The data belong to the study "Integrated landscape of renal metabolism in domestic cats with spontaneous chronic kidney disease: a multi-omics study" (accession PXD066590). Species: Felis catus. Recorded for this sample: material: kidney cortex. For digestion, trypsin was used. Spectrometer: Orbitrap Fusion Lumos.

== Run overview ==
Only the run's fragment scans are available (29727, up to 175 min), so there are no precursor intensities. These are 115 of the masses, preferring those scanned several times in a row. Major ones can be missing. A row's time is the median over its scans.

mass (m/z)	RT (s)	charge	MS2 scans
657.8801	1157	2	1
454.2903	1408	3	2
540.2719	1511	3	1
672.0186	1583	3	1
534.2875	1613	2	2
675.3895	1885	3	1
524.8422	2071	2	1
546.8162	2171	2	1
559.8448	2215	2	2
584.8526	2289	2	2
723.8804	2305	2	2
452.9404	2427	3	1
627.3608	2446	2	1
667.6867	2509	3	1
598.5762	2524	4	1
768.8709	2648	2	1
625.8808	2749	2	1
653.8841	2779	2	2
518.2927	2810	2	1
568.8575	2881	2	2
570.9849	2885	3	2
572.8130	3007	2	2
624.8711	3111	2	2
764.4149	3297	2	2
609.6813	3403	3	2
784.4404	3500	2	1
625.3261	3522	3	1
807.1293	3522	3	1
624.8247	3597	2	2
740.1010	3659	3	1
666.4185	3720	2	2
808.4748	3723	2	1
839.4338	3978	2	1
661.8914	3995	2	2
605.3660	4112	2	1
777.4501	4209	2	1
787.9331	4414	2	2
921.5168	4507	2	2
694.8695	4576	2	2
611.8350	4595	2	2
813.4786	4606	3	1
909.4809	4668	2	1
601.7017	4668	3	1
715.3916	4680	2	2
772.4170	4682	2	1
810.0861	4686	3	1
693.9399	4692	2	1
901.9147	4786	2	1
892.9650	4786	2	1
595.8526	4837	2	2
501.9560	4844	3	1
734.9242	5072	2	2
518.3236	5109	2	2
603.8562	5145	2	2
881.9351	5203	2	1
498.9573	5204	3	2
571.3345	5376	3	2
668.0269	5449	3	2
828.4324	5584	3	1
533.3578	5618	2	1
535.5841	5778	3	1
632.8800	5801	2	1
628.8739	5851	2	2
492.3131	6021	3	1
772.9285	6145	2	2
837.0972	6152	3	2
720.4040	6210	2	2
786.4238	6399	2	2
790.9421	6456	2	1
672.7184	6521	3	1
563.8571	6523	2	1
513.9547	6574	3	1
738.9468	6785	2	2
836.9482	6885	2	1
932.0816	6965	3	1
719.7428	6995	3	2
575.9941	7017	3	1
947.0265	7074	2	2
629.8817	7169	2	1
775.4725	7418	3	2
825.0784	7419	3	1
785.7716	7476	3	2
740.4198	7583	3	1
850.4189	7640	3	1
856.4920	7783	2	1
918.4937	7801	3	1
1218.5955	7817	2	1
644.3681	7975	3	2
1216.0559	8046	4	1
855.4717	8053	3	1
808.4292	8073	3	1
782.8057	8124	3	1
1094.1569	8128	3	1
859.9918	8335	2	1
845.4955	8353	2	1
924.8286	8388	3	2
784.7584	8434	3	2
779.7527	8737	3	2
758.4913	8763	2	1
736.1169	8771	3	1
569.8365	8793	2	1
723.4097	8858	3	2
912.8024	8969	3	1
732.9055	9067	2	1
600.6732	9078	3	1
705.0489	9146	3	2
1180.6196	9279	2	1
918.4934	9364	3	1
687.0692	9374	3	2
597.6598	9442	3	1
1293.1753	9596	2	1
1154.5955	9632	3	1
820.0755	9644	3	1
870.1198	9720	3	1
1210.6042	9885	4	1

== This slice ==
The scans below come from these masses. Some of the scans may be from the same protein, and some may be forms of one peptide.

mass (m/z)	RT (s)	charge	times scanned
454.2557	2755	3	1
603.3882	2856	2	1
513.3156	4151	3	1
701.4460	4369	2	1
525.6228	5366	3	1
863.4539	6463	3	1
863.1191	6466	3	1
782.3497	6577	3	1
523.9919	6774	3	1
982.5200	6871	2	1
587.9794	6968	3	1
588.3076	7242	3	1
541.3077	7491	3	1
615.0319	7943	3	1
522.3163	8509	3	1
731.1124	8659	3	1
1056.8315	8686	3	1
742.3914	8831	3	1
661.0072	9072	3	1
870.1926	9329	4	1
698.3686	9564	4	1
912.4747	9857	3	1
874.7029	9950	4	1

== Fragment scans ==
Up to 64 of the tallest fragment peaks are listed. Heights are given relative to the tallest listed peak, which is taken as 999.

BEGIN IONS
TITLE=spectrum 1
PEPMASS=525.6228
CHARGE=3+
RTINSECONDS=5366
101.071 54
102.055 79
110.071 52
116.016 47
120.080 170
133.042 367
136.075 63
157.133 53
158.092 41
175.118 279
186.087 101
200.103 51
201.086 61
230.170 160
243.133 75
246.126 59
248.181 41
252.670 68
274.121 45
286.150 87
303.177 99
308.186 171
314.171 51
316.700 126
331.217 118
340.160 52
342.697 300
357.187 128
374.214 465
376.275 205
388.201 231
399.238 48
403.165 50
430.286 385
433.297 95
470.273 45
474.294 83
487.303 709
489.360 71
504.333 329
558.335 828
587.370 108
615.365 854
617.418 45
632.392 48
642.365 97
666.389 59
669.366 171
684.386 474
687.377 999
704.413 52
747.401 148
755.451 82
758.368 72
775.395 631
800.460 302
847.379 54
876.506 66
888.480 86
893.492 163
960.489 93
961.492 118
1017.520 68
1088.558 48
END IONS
Rank 1: [+229.1629]-TVGQC[+57.0215]LEAIAQR - 0.99
Peaks accounted for:
175.118 → y1
303.177 → y2
374.214 → y3
558.335 → y5
687.377 → y6
800.460 → y7
960.489 → y8
331.217 → b1
430.286 → b2
487.303 → b3
615.365 → b4
775.395 → b5
888.480 → b6
1017.520 → b7
1088.558 → b8
158.092 → y1-NH3
286.150 → y2-NH3
357.187 → y3-NH3
470.273 → y4-NH3
669.366 → y6-H2O
758.368 → b5-NH3
587.370 → a4
747.401 → a5
186.087 → int. GQ
200.103 → int. AQ
201.086 → int. EA
243.133 → int. LE
246.126 → int. C[+57.0215]L-CO
274.121 → int. C[+57.0215]L
314.171 → int. LEA
403.165 → int. C[+57.0215]LE
101.071 → Q immonium
102.055 → E immonium
133.042 → C(cam) immonium
230.170 → tag ion

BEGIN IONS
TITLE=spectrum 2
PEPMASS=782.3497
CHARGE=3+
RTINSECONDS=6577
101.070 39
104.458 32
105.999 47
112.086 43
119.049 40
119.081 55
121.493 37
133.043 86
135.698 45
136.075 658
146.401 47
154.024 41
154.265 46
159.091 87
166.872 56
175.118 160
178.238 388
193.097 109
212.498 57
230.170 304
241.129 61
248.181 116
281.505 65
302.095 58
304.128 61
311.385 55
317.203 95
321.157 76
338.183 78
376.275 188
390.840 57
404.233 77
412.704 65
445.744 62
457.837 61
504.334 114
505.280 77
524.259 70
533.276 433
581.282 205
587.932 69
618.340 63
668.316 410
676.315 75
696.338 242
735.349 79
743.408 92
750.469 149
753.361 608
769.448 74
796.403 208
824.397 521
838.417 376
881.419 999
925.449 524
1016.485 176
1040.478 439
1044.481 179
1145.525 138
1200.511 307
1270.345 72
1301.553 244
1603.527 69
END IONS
Rank 1: [+229.1629]-SSEYGAGYTC[+57.0215]DSGLSGWYR - 0.99
Peaks accounted for:
175.118 → y1
338.183 → y2
524.259 → y3
581.282 → y4
668.316 → y5
838.417 → y7
925.449 → y8
1040.478 → y9
1200.511 → y10
1301.553 → y11
317.203 → b1
404.233 → b2
533.276 → b3
696.338 → b4
753.361 → b5
824.397 → b6
881.419 → b7
1044.481 → b8
1145.525 → b9
321.157 → y2-NH3
735.349 → b5-H2O
505.280 → a3
796.403 → a6
1016.485 → a8
112.086 → R-NH3 immonium
133.043 → C(cam) immonium
136.075 → Y immonium
159.091 → W immonium
230.170 → tag ion

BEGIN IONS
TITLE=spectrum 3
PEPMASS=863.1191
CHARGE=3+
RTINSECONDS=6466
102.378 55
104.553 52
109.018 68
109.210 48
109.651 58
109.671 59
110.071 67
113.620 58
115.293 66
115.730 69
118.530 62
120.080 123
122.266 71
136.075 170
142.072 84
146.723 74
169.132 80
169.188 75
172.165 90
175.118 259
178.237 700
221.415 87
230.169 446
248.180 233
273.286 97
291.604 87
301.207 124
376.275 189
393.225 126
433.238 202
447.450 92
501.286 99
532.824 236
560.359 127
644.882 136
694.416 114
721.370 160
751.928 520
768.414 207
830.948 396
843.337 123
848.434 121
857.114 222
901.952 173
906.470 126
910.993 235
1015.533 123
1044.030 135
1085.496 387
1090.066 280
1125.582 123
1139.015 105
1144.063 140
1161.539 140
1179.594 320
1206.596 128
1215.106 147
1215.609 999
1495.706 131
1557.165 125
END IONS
Rank 1: [+229.1629]-AAEGARPPLPVVDFGNTQEAYR - 0.99
Peaks accounted for:
175.118 → y1
1085.496 → y9
1495.706 → y13
901.952 → y16++
1015.533 → y18++
1044.030 → y19++
1144.063 → y21++
301.207 → b1
501.286 → b3
393.225 → b6++
644.882 → b11++
694.416 → b12++
751.928 → b13++
910.993 → b16++
1090.066 → b19++
1125.582 → b20++
768.414 → b6-NH3
433.238 → b7-NH3++
857.114 → prec-H2O+++
120.080 → F immonium
136.075 → Y immonium
230.169 → tag ion

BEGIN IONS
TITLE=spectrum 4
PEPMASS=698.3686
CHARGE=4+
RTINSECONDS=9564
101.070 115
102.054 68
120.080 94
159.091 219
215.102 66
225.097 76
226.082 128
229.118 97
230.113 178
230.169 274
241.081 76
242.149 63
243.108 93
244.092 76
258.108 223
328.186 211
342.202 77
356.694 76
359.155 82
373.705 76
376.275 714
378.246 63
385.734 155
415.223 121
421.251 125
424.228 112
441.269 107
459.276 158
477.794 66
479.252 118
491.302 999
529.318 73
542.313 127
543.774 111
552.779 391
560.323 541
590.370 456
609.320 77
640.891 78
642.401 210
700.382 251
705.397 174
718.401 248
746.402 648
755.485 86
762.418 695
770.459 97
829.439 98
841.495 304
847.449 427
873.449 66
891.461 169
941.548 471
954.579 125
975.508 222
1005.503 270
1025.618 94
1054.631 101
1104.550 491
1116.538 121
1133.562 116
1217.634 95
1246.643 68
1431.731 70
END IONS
Rank 1: [+229.1629]-AGTTWTQEIVDLIQNEGDVDK[+229.1629] - 0.99
Peaks accounted for:
376.275 → y1
491.302 → y2
590.370 → y3
705.397 → y4
762.418 → y5
891.461 → y6
1005.503 → y7
1133.562 → y8
1246.643 → y9
459.276 → b3
560.323 → b4
746.402 → b5
847.449 → b6
975.508 → b7
1104.550 → b8
1217.634 → b9
1431.731 → b11
873.449 → y6-H2O
1116.538 → y8-NH3
441.269 → b3-H2O
542.313 → b4-H2O
829.439 → b6-H2O
215.102 → int. VD
226.082 → int. NE-H2O
229.118 → int. DL
230.113 → int. TQ
242.149 → int. IQ
243.108 → int. QN
244.092 → int. NE
258.108 → int. QE
328.186 → int. IVD
342.202 → int. EIV
359.155 → int. TQE
101.070 → Q immonium
102.054 → E immonium
159.091 → W immonium
230.169 → tag ion

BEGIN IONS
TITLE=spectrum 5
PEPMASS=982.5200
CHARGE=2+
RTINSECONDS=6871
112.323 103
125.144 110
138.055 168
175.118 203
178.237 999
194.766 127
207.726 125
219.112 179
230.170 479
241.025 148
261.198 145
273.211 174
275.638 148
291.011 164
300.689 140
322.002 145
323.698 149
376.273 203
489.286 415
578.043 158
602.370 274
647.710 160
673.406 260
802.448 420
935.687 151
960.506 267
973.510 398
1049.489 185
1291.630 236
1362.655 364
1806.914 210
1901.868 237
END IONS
Rank 1: [+229.1629]-TGTLAELNTSGELC[+57.0215]IR - 0.90
Peaks accounted for:
175.118 → y1
1291.630 → y11
1362.655 → y12
489.286 → b3
602.370 → b4
673.406 → b5
802.448 → b6
973.510 → prec-H2O++
230.170 → tag ion

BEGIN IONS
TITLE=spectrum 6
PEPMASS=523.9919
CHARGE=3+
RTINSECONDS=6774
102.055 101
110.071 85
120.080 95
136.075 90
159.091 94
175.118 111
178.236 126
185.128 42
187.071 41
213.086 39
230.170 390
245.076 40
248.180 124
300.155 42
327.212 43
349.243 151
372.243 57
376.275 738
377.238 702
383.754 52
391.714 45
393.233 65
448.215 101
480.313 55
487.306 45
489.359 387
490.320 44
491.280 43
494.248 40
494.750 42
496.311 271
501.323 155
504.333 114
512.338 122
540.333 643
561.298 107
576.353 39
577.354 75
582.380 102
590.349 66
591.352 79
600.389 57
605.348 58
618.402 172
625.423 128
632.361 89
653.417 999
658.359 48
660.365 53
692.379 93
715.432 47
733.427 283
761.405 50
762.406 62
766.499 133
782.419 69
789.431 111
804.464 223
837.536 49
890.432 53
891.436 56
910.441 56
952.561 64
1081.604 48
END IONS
Rank 1: [+229.1629]-GGPVILADEIK[+229.1629] - 0.99
Peaks accounted for:
376.275 → y1
489.359 → y2
618.402 → y3
733.427 → y4
804.464 → y5
377.238 → y8+++
540.333 → b4
653.417 → b5
766.499 → b6
837.536 → b7
952.561 → b8
1081.604 → b9
600.389 → y3-H2O
512.338 → a4
625.423 → a5
185.128 → int. LA
187.071 → int. AD
245.076 → int. DE
300.155 → int. LAD
102.055 → E immonium
230.170 → tag ion

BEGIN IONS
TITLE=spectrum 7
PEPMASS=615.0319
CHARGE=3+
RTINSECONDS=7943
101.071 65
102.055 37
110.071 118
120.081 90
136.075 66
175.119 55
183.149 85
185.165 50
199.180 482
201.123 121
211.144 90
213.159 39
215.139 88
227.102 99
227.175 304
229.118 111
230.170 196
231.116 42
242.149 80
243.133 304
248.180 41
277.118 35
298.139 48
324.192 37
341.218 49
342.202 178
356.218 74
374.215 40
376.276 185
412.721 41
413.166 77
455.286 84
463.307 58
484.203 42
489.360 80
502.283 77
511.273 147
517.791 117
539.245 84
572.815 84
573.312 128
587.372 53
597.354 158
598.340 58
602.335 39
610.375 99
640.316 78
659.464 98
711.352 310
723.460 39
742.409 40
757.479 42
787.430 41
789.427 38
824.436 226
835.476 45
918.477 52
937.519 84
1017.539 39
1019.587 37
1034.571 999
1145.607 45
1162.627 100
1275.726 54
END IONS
Rank 1: ILIEVLQPLIAEHQAR - 0.99
Peaks accounted for:
175.119 → y1
374.215 → y3
511.273 → y4
640.316 → y5
711.352 → y6
824.436 → y7
412.721 → y7++
937.519 → y8
1034.571 → y9
517.791 → y9++
1162.627 → y10
227.175 → b2
1017.539 → y9-NH3
1145.607 → y10-NH3
572.815 → y10-H2O++
199.180 → a2
183.149 → int. PL-CO
185.165 → int. VL-CO
201.123 → int. EV-CO
211.144 → int. PL
213.159 → int. VL
215.139 → int. IE-CO
229.118 → int. EV
242.149 → int. LQ
243.133 → int. IE
324.192 → int. IEV-H2O
341.218 → int. VLQ
342.202 → int. IEV
356.218 → int. LIE
455.286 → int. LIEV
101.071 → Q immonium
102.055 → E immonium
110.071 → H immonium

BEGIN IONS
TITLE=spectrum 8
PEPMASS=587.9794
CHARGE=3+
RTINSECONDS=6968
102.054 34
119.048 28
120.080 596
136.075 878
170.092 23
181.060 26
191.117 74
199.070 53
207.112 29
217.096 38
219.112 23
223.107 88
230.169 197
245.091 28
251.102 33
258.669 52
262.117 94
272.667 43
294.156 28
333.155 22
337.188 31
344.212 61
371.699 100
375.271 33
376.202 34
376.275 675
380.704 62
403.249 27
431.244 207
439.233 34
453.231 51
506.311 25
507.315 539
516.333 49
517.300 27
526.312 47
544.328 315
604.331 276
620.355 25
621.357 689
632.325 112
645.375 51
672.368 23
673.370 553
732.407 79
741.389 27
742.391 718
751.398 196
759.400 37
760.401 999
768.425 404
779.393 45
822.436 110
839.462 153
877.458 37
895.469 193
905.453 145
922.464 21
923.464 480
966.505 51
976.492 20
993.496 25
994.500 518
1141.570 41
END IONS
Rank 1: [+229.1629]-NSLESYAFNMK[+229.1629] - 0.99
Peaks accounted for:
376.275 → y1
507.315 → y2
621.357 → y3
768.425 → y4
839.462 → y5
344.212 → b1
431.244 → b2
544.328 → b3
673.370 → b4
760.401 → b5
923.464 → b6
994.500 → b7
1141.570 → b8
604.331 → y3-NH3
751.398 → y4-NH3
376.202 → y4-NH3++
822.436 → y5-NH3
526.312 → b3-H2O
742.391 → b5-H2O
905.453 → b6-H2O
976.492 → b7-H2O
403.249 → a2
516.333 → a3
645.375 → a4
732.407 → a5
895.469 → a6
966.505 → a7
191.117 → int. AF-CO
219.112 → int. AF
223.107 → int. SY-CO
251.102 → int. SY
262.117 → int. FN
333.155 → int. AFN
102.054 → E immonium
120.080 → F immonium
136.075 → Y immonium
230.169 → tag ion

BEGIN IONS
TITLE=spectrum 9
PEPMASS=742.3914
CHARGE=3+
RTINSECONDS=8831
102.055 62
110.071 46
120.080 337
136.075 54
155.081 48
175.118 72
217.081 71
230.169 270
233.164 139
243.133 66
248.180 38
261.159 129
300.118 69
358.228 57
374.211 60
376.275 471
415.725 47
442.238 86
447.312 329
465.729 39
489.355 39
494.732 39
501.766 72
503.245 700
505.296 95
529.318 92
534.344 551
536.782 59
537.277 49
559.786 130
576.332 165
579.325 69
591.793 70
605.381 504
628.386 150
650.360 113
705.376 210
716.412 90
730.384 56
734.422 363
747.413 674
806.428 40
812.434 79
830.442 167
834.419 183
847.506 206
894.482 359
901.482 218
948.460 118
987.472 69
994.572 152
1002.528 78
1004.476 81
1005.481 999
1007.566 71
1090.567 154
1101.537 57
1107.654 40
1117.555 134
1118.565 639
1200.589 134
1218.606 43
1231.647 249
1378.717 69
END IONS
Rank 1: [+229.1629]-EIGVDSATDTLFPAGTFVR - 0.99
Peaks accounted for:
175.118 → y1
579.325 → y5
650.360 → y6
747.413 → y7
374.211 → y7++
894.482 → y8
1007.566 → y9
529.318 → b3
628.386 → b4
830.442 → b6
901.482 → b7
1002.528 → b8
1117.555 → b9
1218.606 → b10
730.384 → y7-NH3
812.434 → b6-H2O
1200.589 → b10-H2O
102.055 → E immonium
120.080 → F immonium
230.169 → tag ion
Likely interfering peptide: [+229.1629]-QFAEENGLLFLEASAK[+229.1629] [z=3] - y1 376.275, y2 447.312, b2 505.296, y3 534.344, b3 576.332, y4 605.381, b4 705.376, y5 734.422, b5 834.419, y6 847.506, b6 948.460, y7 994.572, b7 1005.481, y8 1107.654, b8 1118.565, b9 1231.647, b10 1378.717

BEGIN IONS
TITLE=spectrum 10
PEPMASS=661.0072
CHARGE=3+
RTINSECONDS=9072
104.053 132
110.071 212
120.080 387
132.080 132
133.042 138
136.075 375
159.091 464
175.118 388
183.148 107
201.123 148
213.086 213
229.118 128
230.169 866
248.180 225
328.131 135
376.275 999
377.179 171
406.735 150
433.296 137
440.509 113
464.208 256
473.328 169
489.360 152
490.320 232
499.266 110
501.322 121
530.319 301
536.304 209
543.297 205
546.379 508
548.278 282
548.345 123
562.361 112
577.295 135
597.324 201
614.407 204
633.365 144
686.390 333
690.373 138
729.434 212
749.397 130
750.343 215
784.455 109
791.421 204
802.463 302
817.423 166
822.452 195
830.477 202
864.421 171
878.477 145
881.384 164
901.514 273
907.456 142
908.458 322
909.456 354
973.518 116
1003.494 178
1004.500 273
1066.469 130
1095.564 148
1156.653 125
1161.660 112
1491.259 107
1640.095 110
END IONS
Rank 1: [+229.1629]-ELVDMEGWTLLSSDR at M+1 - 0.90
Peaks accounted for:
175.118 → y1
377.179 → y3
464.208 → y4
577.295 → y5
690.373 → y6
791.421 → y7
686.390 → b4
817.423 → b5
1003.494 → b7
104.053 → M immonium
159.091 → W immonium
230.169 → tag ion
1004.500 → b7 isotope

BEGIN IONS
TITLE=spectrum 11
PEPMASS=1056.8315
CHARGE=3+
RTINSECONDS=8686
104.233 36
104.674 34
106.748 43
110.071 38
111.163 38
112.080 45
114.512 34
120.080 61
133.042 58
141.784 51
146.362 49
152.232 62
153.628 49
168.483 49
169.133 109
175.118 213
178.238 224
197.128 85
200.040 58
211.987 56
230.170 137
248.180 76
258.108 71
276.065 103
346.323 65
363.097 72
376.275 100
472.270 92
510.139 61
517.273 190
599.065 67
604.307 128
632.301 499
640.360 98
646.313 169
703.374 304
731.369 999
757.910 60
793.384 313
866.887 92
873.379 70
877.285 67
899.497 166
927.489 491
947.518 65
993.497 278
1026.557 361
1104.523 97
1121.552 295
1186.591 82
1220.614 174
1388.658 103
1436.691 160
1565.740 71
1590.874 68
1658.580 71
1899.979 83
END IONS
Rank 1: [+229.1629]-GGQC[+57.0215]VPVVC[+57.0215]DSSQESEVQSLFEQVDR - 0.99
Peaks accounted for:
175.118 → y1
517.273 → y4
646.313 → y5
793.384 → y6
993.497 → y8
1121.552 → y9
1220.614 → y10
1436.691 → y12
1565.740 → y13
472.270 → b3
632.301 → b4
731.369 → b5
927.489 → b7
1026.557 → b8
1186.591 → b9
1388.658 → b11
1104.523 → y9-NH3
604.307 → a4
703.374 → a5
899.497 → a7
169.133 → int. VP-CO
197.128 → int. VP
258.108 → int. QE
276.065 → int. C[+57.0215]D
363.097 → int. C[+57.0215]DS
120.080 → F immonium
133.042 → C(cam) immonium
230.170 → tag ion

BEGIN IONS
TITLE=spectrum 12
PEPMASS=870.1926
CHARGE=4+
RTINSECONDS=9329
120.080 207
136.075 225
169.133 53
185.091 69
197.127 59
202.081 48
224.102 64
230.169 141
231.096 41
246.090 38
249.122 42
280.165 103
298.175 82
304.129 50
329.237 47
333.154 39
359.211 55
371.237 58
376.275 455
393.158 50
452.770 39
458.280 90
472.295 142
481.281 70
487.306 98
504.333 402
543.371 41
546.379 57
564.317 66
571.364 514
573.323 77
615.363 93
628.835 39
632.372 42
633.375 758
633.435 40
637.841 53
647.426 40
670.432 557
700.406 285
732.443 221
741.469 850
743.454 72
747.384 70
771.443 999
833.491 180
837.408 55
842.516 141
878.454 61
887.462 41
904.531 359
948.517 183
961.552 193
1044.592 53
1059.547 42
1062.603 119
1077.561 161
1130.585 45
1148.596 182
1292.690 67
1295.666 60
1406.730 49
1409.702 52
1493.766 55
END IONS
Rank 1: [+229.1629]-ELVVAYGTTENSPVTFMNFAEDTVEQK[+229.1629] - 0.99
Peaks accounted for:
376.275 → y1
504.333 → y2
633.375 → y3
732.443 → y4
833.491 → y5
948.517 → y6
1077.561 → y7
1148.596 → y8
1295.666 → y9
1409.702 → y10
359.211 → b1
472.295 → b2
571.364 → b3
670.432 → b4
741.469 → b5
904.531 → b6
961.552 → b7
1062.603 → b8
1292.690 → b10
1406.730 → b11
1493.766 → b12
487.306 → y2-NH3
615.363 → y3-H2O
1059.547 → y7-H2O
1130.585 → y8-H2O
1044.592 → b8-H2O
543.371 → a3
169.133 → int. PV-CO
185.091 → int. SP
197.127 → int. PV
202.081 → int. NS
231.096 → int. TE
246.090 → int. MN
249.122 → int. TF
280.165 → int. PVT-H2O
298.175 → int. PVT
333.154 → int. NFA
393.158 → int. FMN
120.080 → F immonium
136.075 → Y immonium
230.169 → tag ion

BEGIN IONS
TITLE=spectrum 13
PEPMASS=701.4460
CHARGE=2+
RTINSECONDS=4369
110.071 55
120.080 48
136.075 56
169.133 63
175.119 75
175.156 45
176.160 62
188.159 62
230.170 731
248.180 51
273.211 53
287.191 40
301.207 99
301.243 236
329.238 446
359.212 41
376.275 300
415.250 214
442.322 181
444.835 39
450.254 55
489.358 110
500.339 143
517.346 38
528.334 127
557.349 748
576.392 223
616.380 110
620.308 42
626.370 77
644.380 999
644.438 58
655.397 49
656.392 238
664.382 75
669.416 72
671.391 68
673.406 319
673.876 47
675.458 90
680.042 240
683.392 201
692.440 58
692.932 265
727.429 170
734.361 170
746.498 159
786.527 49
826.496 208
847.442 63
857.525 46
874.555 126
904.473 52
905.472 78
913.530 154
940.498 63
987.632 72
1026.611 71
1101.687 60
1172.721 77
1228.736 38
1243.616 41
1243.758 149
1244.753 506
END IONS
Rank 1: [+229.1629]-AINTLNGLK[+229.1629] - 0.30; or [+229.1629]-ANITLNGLK[+229.1629] - 0.05
The order of two neighbouring residues is in doubt.
Fragments explained for the leading candidate:
376.275 → y1
489.358 → y2
874.555 → y6
1101.687 → y8
301.207 → b1
528.334 → b3
913.530 → b7
1026.611 → b8
857.525 → y6-NH3
273.211 → a1
500.339 → a3
692.440 → prec-H2O++
692.932 → prec-NH3++
230.170 → tag ion

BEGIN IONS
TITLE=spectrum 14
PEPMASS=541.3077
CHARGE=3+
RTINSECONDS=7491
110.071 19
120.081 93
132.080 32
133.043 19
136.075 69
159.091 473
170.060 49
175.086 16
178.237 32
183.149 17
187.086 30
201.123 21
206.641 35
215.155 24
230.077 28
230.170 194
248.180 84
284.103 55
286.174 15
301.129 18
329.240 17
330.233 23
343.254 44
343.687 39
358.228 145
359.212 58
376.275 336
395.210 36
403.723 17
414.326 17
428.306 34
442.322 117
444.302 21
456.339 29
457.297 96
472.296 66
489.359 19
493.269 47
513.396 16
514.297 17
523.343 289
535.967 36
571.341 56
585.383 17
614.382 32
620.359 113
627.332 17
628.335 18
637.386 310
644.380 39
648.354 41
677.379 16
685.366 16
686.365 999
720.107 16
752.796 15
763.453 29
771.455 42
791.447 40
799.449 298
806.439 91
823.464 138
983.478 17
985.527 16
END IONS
Rank 1: [+229.1629]-QVNDIWNFK[+229.1629] - 0.99
Peaks accounted for:
376.275 → y1
523.343 → y2
637.386 → y3
823.464 → y4
358.228 → b1
457.297 → b2
571.341 → b3
686.365 → b4
799.449 → b5
985.527 → b6
620.359 → y3-NH3
806.439 → y4-NH3
403.723 → y4-NH3++
330.233 → a1
771.455 → a5
230.077 → int. ND
301.129 → int. WN
120.081 → F immonium
159.091 → W immonium
230.170 → tag ion

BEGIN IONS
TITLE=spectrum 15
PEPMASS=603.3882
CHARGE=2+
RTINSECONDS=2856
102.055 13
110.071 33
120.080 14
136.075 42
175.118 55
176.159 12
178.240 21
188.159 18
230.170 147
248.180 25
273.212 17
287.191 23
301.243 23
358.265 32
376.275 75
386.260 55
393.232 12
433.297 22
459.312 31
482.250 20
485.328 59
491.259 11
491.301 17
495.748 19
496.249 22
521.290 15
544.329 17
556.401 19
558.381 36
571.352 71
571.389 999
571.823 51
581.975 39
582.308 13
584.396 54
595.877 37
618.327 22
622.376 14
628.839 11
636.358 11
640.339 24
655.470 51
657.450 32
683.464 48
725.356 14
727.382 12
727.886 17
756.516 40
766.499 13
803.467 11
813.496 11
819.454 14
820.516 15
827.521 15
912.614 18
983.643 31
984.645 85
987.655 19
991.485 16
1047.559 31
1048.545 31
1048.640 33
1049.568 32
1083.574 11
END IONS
Rank 1: [+229.1629]-GVVVVM[+15.9949]K[+229.1629] - 0.90
Peaks accounted for:
376.275 → y1
622.376 → y3
820.516 → y5
287.191 → b1
386.260 → b2
485.328 → b3
584.396 → b4
683.464 → b5
459.312 → y2-CH4SO
558.381 → y3-CH4SO
657.450 → y4-CH4SO
756.516 → y5-CH4SO
766.499 → b6-CH4SO
358.265 → a2
556.401 → a4
655.470 → a5
571.389 → prec-CH4SO++
230.170 → tag ion

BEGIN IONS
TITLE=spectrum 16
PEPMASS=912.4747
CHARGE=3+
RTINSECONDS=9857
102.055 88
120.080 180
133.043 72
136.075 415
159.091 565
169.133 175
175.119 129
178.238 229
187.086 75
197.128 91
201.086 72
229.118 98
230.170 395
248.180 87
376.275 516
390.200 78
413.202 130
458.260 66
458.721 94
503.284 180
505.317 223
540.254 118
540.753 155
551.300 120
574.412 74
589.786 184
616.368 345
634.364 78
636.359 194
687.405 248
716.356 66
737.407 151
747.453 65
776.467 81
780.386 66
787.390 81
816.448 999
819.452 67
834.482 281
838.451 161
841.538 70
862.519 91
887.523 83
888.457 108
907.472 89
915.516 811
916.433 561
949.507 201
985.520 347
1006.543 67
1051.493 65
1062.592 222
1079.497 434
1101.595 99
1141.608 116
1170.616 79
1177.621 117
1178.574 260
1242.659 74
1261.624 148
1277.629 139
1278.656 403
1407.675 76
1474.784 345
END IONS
Rank 1: [+229.1629]-C[+57.0215]LIAEVWC[+57.0215]PVTDLDSIQFALR - 0.99
Peaks accounted for:
175.119 → y1
634.364 → y5
747.453 → y6
834.482 → y7
949.507 → y8
1062.592 → y9
1177.621 → y10
1278.656 → y11
1474.784 → y13
390.200 → b1
503.284 → b2
616.368 → b3
687.405 → b4
816.448 → b5
915.516 → b6
1101.595 → b7
1261.624 → b8
887.523 → a6
169.133 → int. PV-CO
197.128 → int. PV
201.086 → int. AE
229.118 → int. EV
413.202 → int. PVTD
102.055 → E immonium
120.080 → F immonium
133.043 → C(cam) immonium
159.091 → W immonium
230.170 → tag ion

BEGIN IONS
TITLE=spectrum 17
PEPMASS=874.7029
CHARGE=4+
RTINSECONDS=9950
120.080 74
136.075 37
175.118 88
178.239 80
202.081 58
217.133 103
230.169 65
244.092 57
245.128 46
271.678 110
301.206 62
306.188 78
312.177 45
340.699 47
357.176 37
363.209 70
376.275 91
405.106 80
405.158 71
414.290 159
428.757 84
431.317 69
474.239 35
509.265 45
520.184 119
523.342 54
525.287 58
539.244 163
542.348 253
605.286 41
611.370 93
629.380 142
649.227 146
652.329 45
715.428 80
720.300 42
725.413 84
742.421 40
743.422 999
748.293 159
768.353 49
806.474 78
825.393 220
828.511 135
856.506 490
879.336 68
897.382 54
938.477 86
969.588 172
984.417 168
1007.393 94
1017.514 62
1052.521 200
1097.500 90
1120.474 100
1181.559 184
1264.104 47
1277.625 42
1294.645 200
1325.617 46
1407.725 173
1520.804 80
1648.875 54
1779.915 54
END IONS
Rank 1: [+229.1629]-ALQSNILPFC[+57.0215]DEVMQLLLENLGNENVHR - 0.99
Peaks accounted for:
175.118 → y1
312.177 → y2
525.287 → y4
825.393 → y7
938.477 → y8
1052.521 → y9
1181.559 → y10
1294.645 → y11
1407.725 → y12
1520.804 → y13
1648.875 → y14
1779.915 → y15
1264.104 → y21++
301.206 → b1
414.290 → b2
542.348 → b3
629.380 → b4
743.422 → b5
856.506 → b6
969.588 → b7
1277.625 → y11-NH3
611.370 → b4-H2O
725.413 → b5-H2O
715.428 → a5
828.511 → a6
202.081 → int. SN
217.133 → int. PF-CO
244.092 → int. EN
245.128 → int. PF
357.176 → int. LEN
405.106 → int. C[+57.0215]DE
405.158 → int. PFC[+57.0215]
520.184 → int. PFC[+57.0215]D
649.227 → int. PFC[+57.0215]DE
748.293 → int. PFC[+57.0215]DEV
120.080 → F immonium
230.169 → tag ion

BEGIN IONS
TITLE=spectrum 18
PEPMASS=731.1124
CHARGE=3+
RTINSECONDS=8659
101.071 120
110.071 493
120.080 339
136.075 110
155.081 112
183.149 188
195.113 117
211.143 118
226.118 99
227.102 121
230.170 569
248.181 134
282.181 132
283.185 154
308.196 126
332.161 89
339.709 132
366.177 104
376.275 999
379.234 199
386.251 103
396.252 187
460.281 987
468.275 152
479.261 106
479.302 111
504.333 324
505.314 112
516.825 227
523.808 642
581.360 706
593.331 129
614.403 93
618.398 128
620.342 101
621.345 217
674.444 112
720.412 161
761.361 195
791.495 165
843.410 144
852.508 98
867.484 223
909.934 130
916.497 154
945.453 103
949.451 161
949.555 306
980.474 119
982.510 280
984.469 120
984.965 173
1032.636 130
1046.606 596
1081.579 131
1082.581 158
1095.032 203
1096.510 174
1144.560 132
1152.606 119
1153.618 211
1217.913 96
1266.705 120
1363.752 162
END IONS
Rank 1: [+229.1629]-THLPIQLLPPSFLEK[+229.1629] - 0.99
Peaks accounted for:
376.275 → y1
505.314 → y2
618.398 → y3
852.508 → y5
949.555 → y6
1046.606 → y7
523.808 → y7++
468.275 → b2
581.360 → b3
339.709 → b4++
791.495 → b5
396.252 → b5++
460.281 → b6++
1032.636 → b7
516.825 → b7++
282.181 → b3-H2O++
183.149 → int. LP-CO
195.113 → int. PP
211.143 → int. LP
308.196 → int. LPP
332.161 → int. PSF
101.071 → Q immonium
110.071 → H immonium
120.080 → F immonium
230.170 → tag ion

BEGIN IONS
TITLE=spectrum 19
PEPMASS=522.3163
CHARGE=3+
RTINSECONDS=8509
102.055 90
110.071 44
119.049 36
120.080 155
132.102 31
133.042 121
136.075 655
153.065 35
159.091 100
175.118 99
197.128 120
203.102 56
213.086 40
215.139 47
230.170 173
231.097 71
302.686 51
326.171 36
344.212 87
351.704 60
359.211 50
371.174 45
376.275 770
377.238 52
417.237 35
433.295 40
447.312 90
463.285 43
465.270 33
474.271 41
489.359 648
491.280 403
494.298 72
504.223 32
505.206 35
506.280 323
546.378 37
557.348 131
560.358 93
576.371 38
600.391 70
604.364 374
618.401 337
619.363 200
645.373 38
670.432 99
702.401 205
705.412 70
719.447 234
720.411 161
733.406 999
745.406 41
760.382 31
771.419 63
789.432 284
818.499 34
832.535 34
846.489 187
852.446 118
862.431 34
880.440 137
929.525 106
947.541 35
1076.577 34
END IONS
Rank 1: [+229.1629]-NFLELTELK[+229.1629] - 0.99
Peaks accounted for:
376.275 → y1
489.359 → y2
618.401 → y3
719.447 → y4
832.535 → y5
344.212 → b1
491.280 → b2
604.364 → b3
733.406 → b4
846.489 → b5
947.541 → b6
1076.577 → b7
600.391 → y3-H2O
929.525 → b6-H2O
463.285 → a2
576.371 → a3
705.412 → a4
818.499 → a5
197.128 → int. LT-H2O
203.102 → int. TE-CO
213.086 → int. TE-H2O
215.139 → int. LT
231.097 → int. TE
102.055 → E immonium
120.080 → F immonium
230.170 → tag ion

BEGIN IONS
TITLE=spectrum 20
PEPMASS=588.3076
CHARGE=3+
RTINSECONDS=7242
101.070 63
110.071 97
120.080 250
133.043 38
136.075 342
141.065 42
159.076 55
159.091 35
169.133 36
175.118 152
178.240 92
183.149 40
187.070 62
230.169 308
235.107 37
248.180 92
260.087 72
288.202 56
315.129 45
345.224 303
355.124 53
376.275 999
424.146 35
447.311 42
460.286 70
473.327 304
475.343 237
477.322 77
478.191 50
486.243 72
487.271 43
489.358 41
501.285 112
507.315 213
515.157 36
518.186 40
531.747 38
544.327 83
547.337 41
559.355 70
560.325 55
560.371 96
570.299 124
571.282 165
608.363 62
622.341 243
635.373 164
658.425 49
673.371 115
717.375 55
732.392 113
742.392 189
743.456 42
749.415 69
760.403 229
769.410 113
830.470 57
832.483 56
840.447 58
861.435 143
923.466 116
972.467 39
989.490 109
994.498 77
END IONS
Relative to scan 8, the neutral mass is about 0.98 Da heavier. The peaks in common include that scan's b3, b4, b5, b6, b7, y1 and y2. Shifted by that mass: that scan's y3 to 622.341, y4 to 769.410, y5 to 840.447.
Rank 1: [+229.1629]-NSLESYAFN[+0.9840]MK[+229.1629] - 0.99
Peaks accounted for:
376.275 → y1
507.315 → y2
622.341 → y3
769.410 → y4
840.447 → y5
544.327 → b3
673.371 → b4
760.403 → b5
923.466 → b6
994.498 → b7
742.392 → b5-H2O
235.107 → int. YA
120.080 → F immonium
136.075 → Y immonium
230.169 → tag ion

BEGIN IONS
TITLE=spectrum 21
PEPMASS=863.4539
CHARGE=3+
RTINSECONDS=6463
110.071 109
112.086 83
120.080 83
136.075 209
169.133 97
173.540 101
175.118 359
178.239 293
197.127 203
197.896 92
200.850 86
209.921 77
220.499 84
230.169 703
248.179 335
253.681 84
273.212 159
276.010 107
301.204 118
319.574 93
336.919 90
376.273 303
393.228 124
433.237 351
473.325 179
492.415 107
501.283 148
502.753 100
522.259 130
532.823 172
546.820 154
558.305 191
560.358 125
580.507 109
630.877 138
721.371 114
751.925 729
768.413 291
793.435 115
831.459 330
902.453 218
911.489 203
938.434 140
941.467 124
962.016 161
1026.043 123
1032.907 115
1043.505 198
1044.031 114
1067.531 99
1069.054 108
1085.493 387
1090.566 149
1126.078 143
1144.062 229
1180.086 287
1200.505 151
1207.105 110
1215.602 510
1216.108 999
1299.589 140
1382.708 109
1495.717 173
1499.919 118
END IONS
Rank 1: [+229.1629]-AAEGARPPLPVVDFGNTQEAYR at M+1 - 0.90
Peaks accounted for:
175.118 → y1
938.434 → y8
1085.493 → y9
1200.505 → y10
1299.589 → y11
1495.717 → y13
1044.031 → y19++
1144.062 → y21++
301.204 → b1
501.283 → b3
558.305 → b4
393.228 → b6++
546.820 → b9++
751.925 → b13++
1207.105 → b21++
768.413 → b6-NH3
433.237 → b7-NH3++
273.212 → a1
112.086 → R-NH3 immonium
120.080 → F immonium
136.075 → Y immonium
230.169 → tag ion

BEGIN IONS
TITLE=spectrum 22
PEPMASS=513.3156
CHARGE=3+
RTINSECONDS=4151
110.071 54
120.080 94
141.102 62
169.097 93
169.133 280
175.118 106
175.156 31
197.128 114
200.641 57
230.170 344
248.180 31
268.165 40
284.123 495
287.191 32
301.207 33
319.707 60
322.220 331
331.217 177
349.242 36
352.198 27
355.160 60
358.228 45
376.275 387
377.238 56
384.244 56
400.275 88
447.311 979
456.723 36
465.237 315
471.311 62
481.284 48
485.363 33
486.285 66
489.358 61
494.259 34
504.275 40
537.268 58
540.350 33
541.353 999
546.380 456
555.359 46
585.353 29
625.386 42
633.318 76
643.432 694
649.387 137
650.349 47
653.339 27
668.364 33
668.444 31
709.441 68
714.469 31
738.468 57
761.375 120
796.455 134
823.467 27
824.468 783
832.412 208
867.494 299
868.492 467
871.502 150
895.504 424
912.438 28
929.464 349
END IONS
Rank 1: [+229.1629]-TPLPADAPVAK[+229.1629] - 0.99
Peaks accounted for:
376.275 → y1
447.311 → y2
546.380 → y3
643.432 → y4
322.220 → y4++
714.469 → y5
331.217 → b1
541.353 → b3
709.441 → b5
824.468 → b6
895.504 → b7
400.275 → a2
141.102 → int. PA-CO
169.097 → int. PA
169.133 → int. PV-CO
197.128 → int. PV
268.165 → int. APV
284.123 → int. PAD
355.160 → int. PADA
494.259 → int. PLPAD
230.170 → tag ion

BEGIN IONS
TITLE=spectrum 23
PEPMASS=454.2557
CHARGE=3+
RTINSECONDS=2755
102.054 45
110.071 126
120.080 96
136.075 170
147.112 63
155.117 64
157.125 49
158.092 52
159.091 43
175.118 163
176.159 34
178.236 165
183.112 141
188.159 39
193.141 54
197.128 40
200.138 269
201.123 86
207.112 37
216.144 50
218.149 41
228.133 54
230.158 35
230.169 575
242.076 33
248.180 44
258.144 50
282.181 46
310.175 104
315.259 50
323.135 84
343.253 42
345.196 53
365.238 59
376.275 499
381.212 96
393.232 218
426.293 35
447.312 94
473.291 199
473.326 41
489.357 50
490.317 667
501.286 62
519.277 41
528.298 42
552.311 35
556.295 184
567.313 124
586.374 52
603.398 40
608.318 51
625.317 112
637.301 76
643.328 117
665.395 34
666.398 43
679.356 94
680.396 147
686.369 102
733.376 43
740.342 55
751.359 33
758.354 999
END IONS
Rank 1: [+229.1629]-YYSDINK[+229.1629] - 0.98
Peaks accounted for:
376.275 → y1
490.317 → y2
603.398 → y3
393.232 → b1
556.295 → b2
643.328 → b3
758.354 → b4
473.291 → y2-NH3
586.374 → y3-NH3
625.317 → b3-H2O
740.342 → b4-H2O
365.238 → a1
528.298 → a2
200.138 → int. IN-CO
228.133 → int. IN
136.075 → Y immonium
230.169 → tag ion

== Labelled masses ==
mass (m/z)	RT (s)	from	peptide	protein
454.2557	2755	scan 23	[+229.1629]-YYSDINK[+229.1629]	ETFRF1
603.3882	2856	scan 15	[+229.1629]-GVVVVM[+15.9949]K[+229.1629]	RPL28
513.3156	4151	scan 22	[+229.1629]-TPLPADAPVAK[+229.1629]	UPB1
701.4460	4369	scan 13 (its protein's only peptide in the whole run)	[+229.1629]-AINTLNGLK[+229.1629] (only a guess)	ELAVL3, if the peptide is right (rests on one peptide)
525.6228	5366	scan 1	[+229.1629]-TVGQC[+57.0215]LEAIAQR	ACSF2
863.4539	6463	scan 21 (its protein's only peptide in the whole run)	[+229.1629]-AAEGARPPLPVVDFGNTQEAYR at M+1	Proline dehydrogenase (A0ABI8AJQ0) (rests on one peptide)
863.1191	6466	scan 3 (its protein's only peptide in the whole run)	[+229.1629]-AAEGARPPLPVVDFGNTQEAYR	Proline dehydrogenase (A0ABI8AJQ0) (rests on one peptide)
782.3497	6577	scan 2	[+229.1629]-SSEYGAGYTC[+57.0215]DSGLSGWYR	UMOD
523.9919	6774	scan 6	[+229.1629]-GGPVILADEIK[+229.1629]	ARFIP1
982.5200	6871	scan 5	[+229.1629]-TGTLAELNTSGELC[+57.0215]IR	ACSF2
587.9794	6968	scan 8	[+229.1629]-NSLESYAFNMK[+229.1629]	HSPA8
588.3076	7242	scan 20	[+229.1629]-NSLESYAFN[+0.9840]MK[+229.1629]	HSPA8
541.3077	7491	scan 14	[+229.1629]-QVNDIWNFK[+229.1629]	UPB1
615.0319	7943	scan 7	ILIEVLQPLIAEHQAR	WARS1
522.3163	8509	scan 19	[+229.1629]-NFLELTELK[+229.1629]	ATP6V0A1
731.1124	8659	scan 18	[+229.1629]-THLPIQLLPPSFLEK[+229.1629]	SULT1C4
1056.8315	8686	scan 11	[+229.1629]-GGQC[+57.0215]VPVVC[+57.0215]DSSQESEVQSLFEQVDR	DHRS1
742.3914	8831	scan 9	[+229.1629]-EIGVDSATDTLFPAGTFVR	RARRES2
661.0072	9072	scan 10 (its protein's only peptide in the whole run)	[+229.1629]-ELVDMEGWTLLSSDR at M+1	LAMA5 (rests on one peptide)
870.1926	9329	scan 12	[+229.1629]-ELVVAYGTTENSPVTFMNFAEDTVEQK[+229.1629]	ACSF2
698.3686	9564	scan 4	[+229.1629]-AGTTWTQEIVDLIQNEGDVDK[+229.1629]	SULT1C4
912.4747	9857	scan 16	[+229.1629]-C[+57.0215]LIAEVWC[+57.0215]PVTDLDSIQFALR	ATP6V0A1
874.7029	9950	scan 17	[+229.1629]-ALQSNILPFC[+57.0215]DEVMQLLLENLGNENVHR	KPNB1

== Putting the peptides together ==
- Scans 1, 5 and 12: 3 peptides of Medium-chain acyl-CoA ligase ACSF2, mitochondrial (ACSF2, A0ABI8ACU1). These scans cover residues 73-84, 403-429 and 449-464 of its 615 residues.
- Scans 4 and 18: 2 peptides of Sulfotransferase (SULT1C4, A0ABI7VZS8). These scans cover residues 56-76 and 114-128 of its 303 residues.
- Scans 14 and 22: 2 peptides of CN hydrolase domain-containing protein (UPB1, A0ABI8A9B9). These scans cover residues 81-91 and 349-357 of its 384 residues.
- Scans 16 and 19: 2 peptides of V-type proton ATPase subunit a (ATP6V0A1, A0ABI7X4V1). These scans cover residues 121-129 and 318-338 of its 907 residues.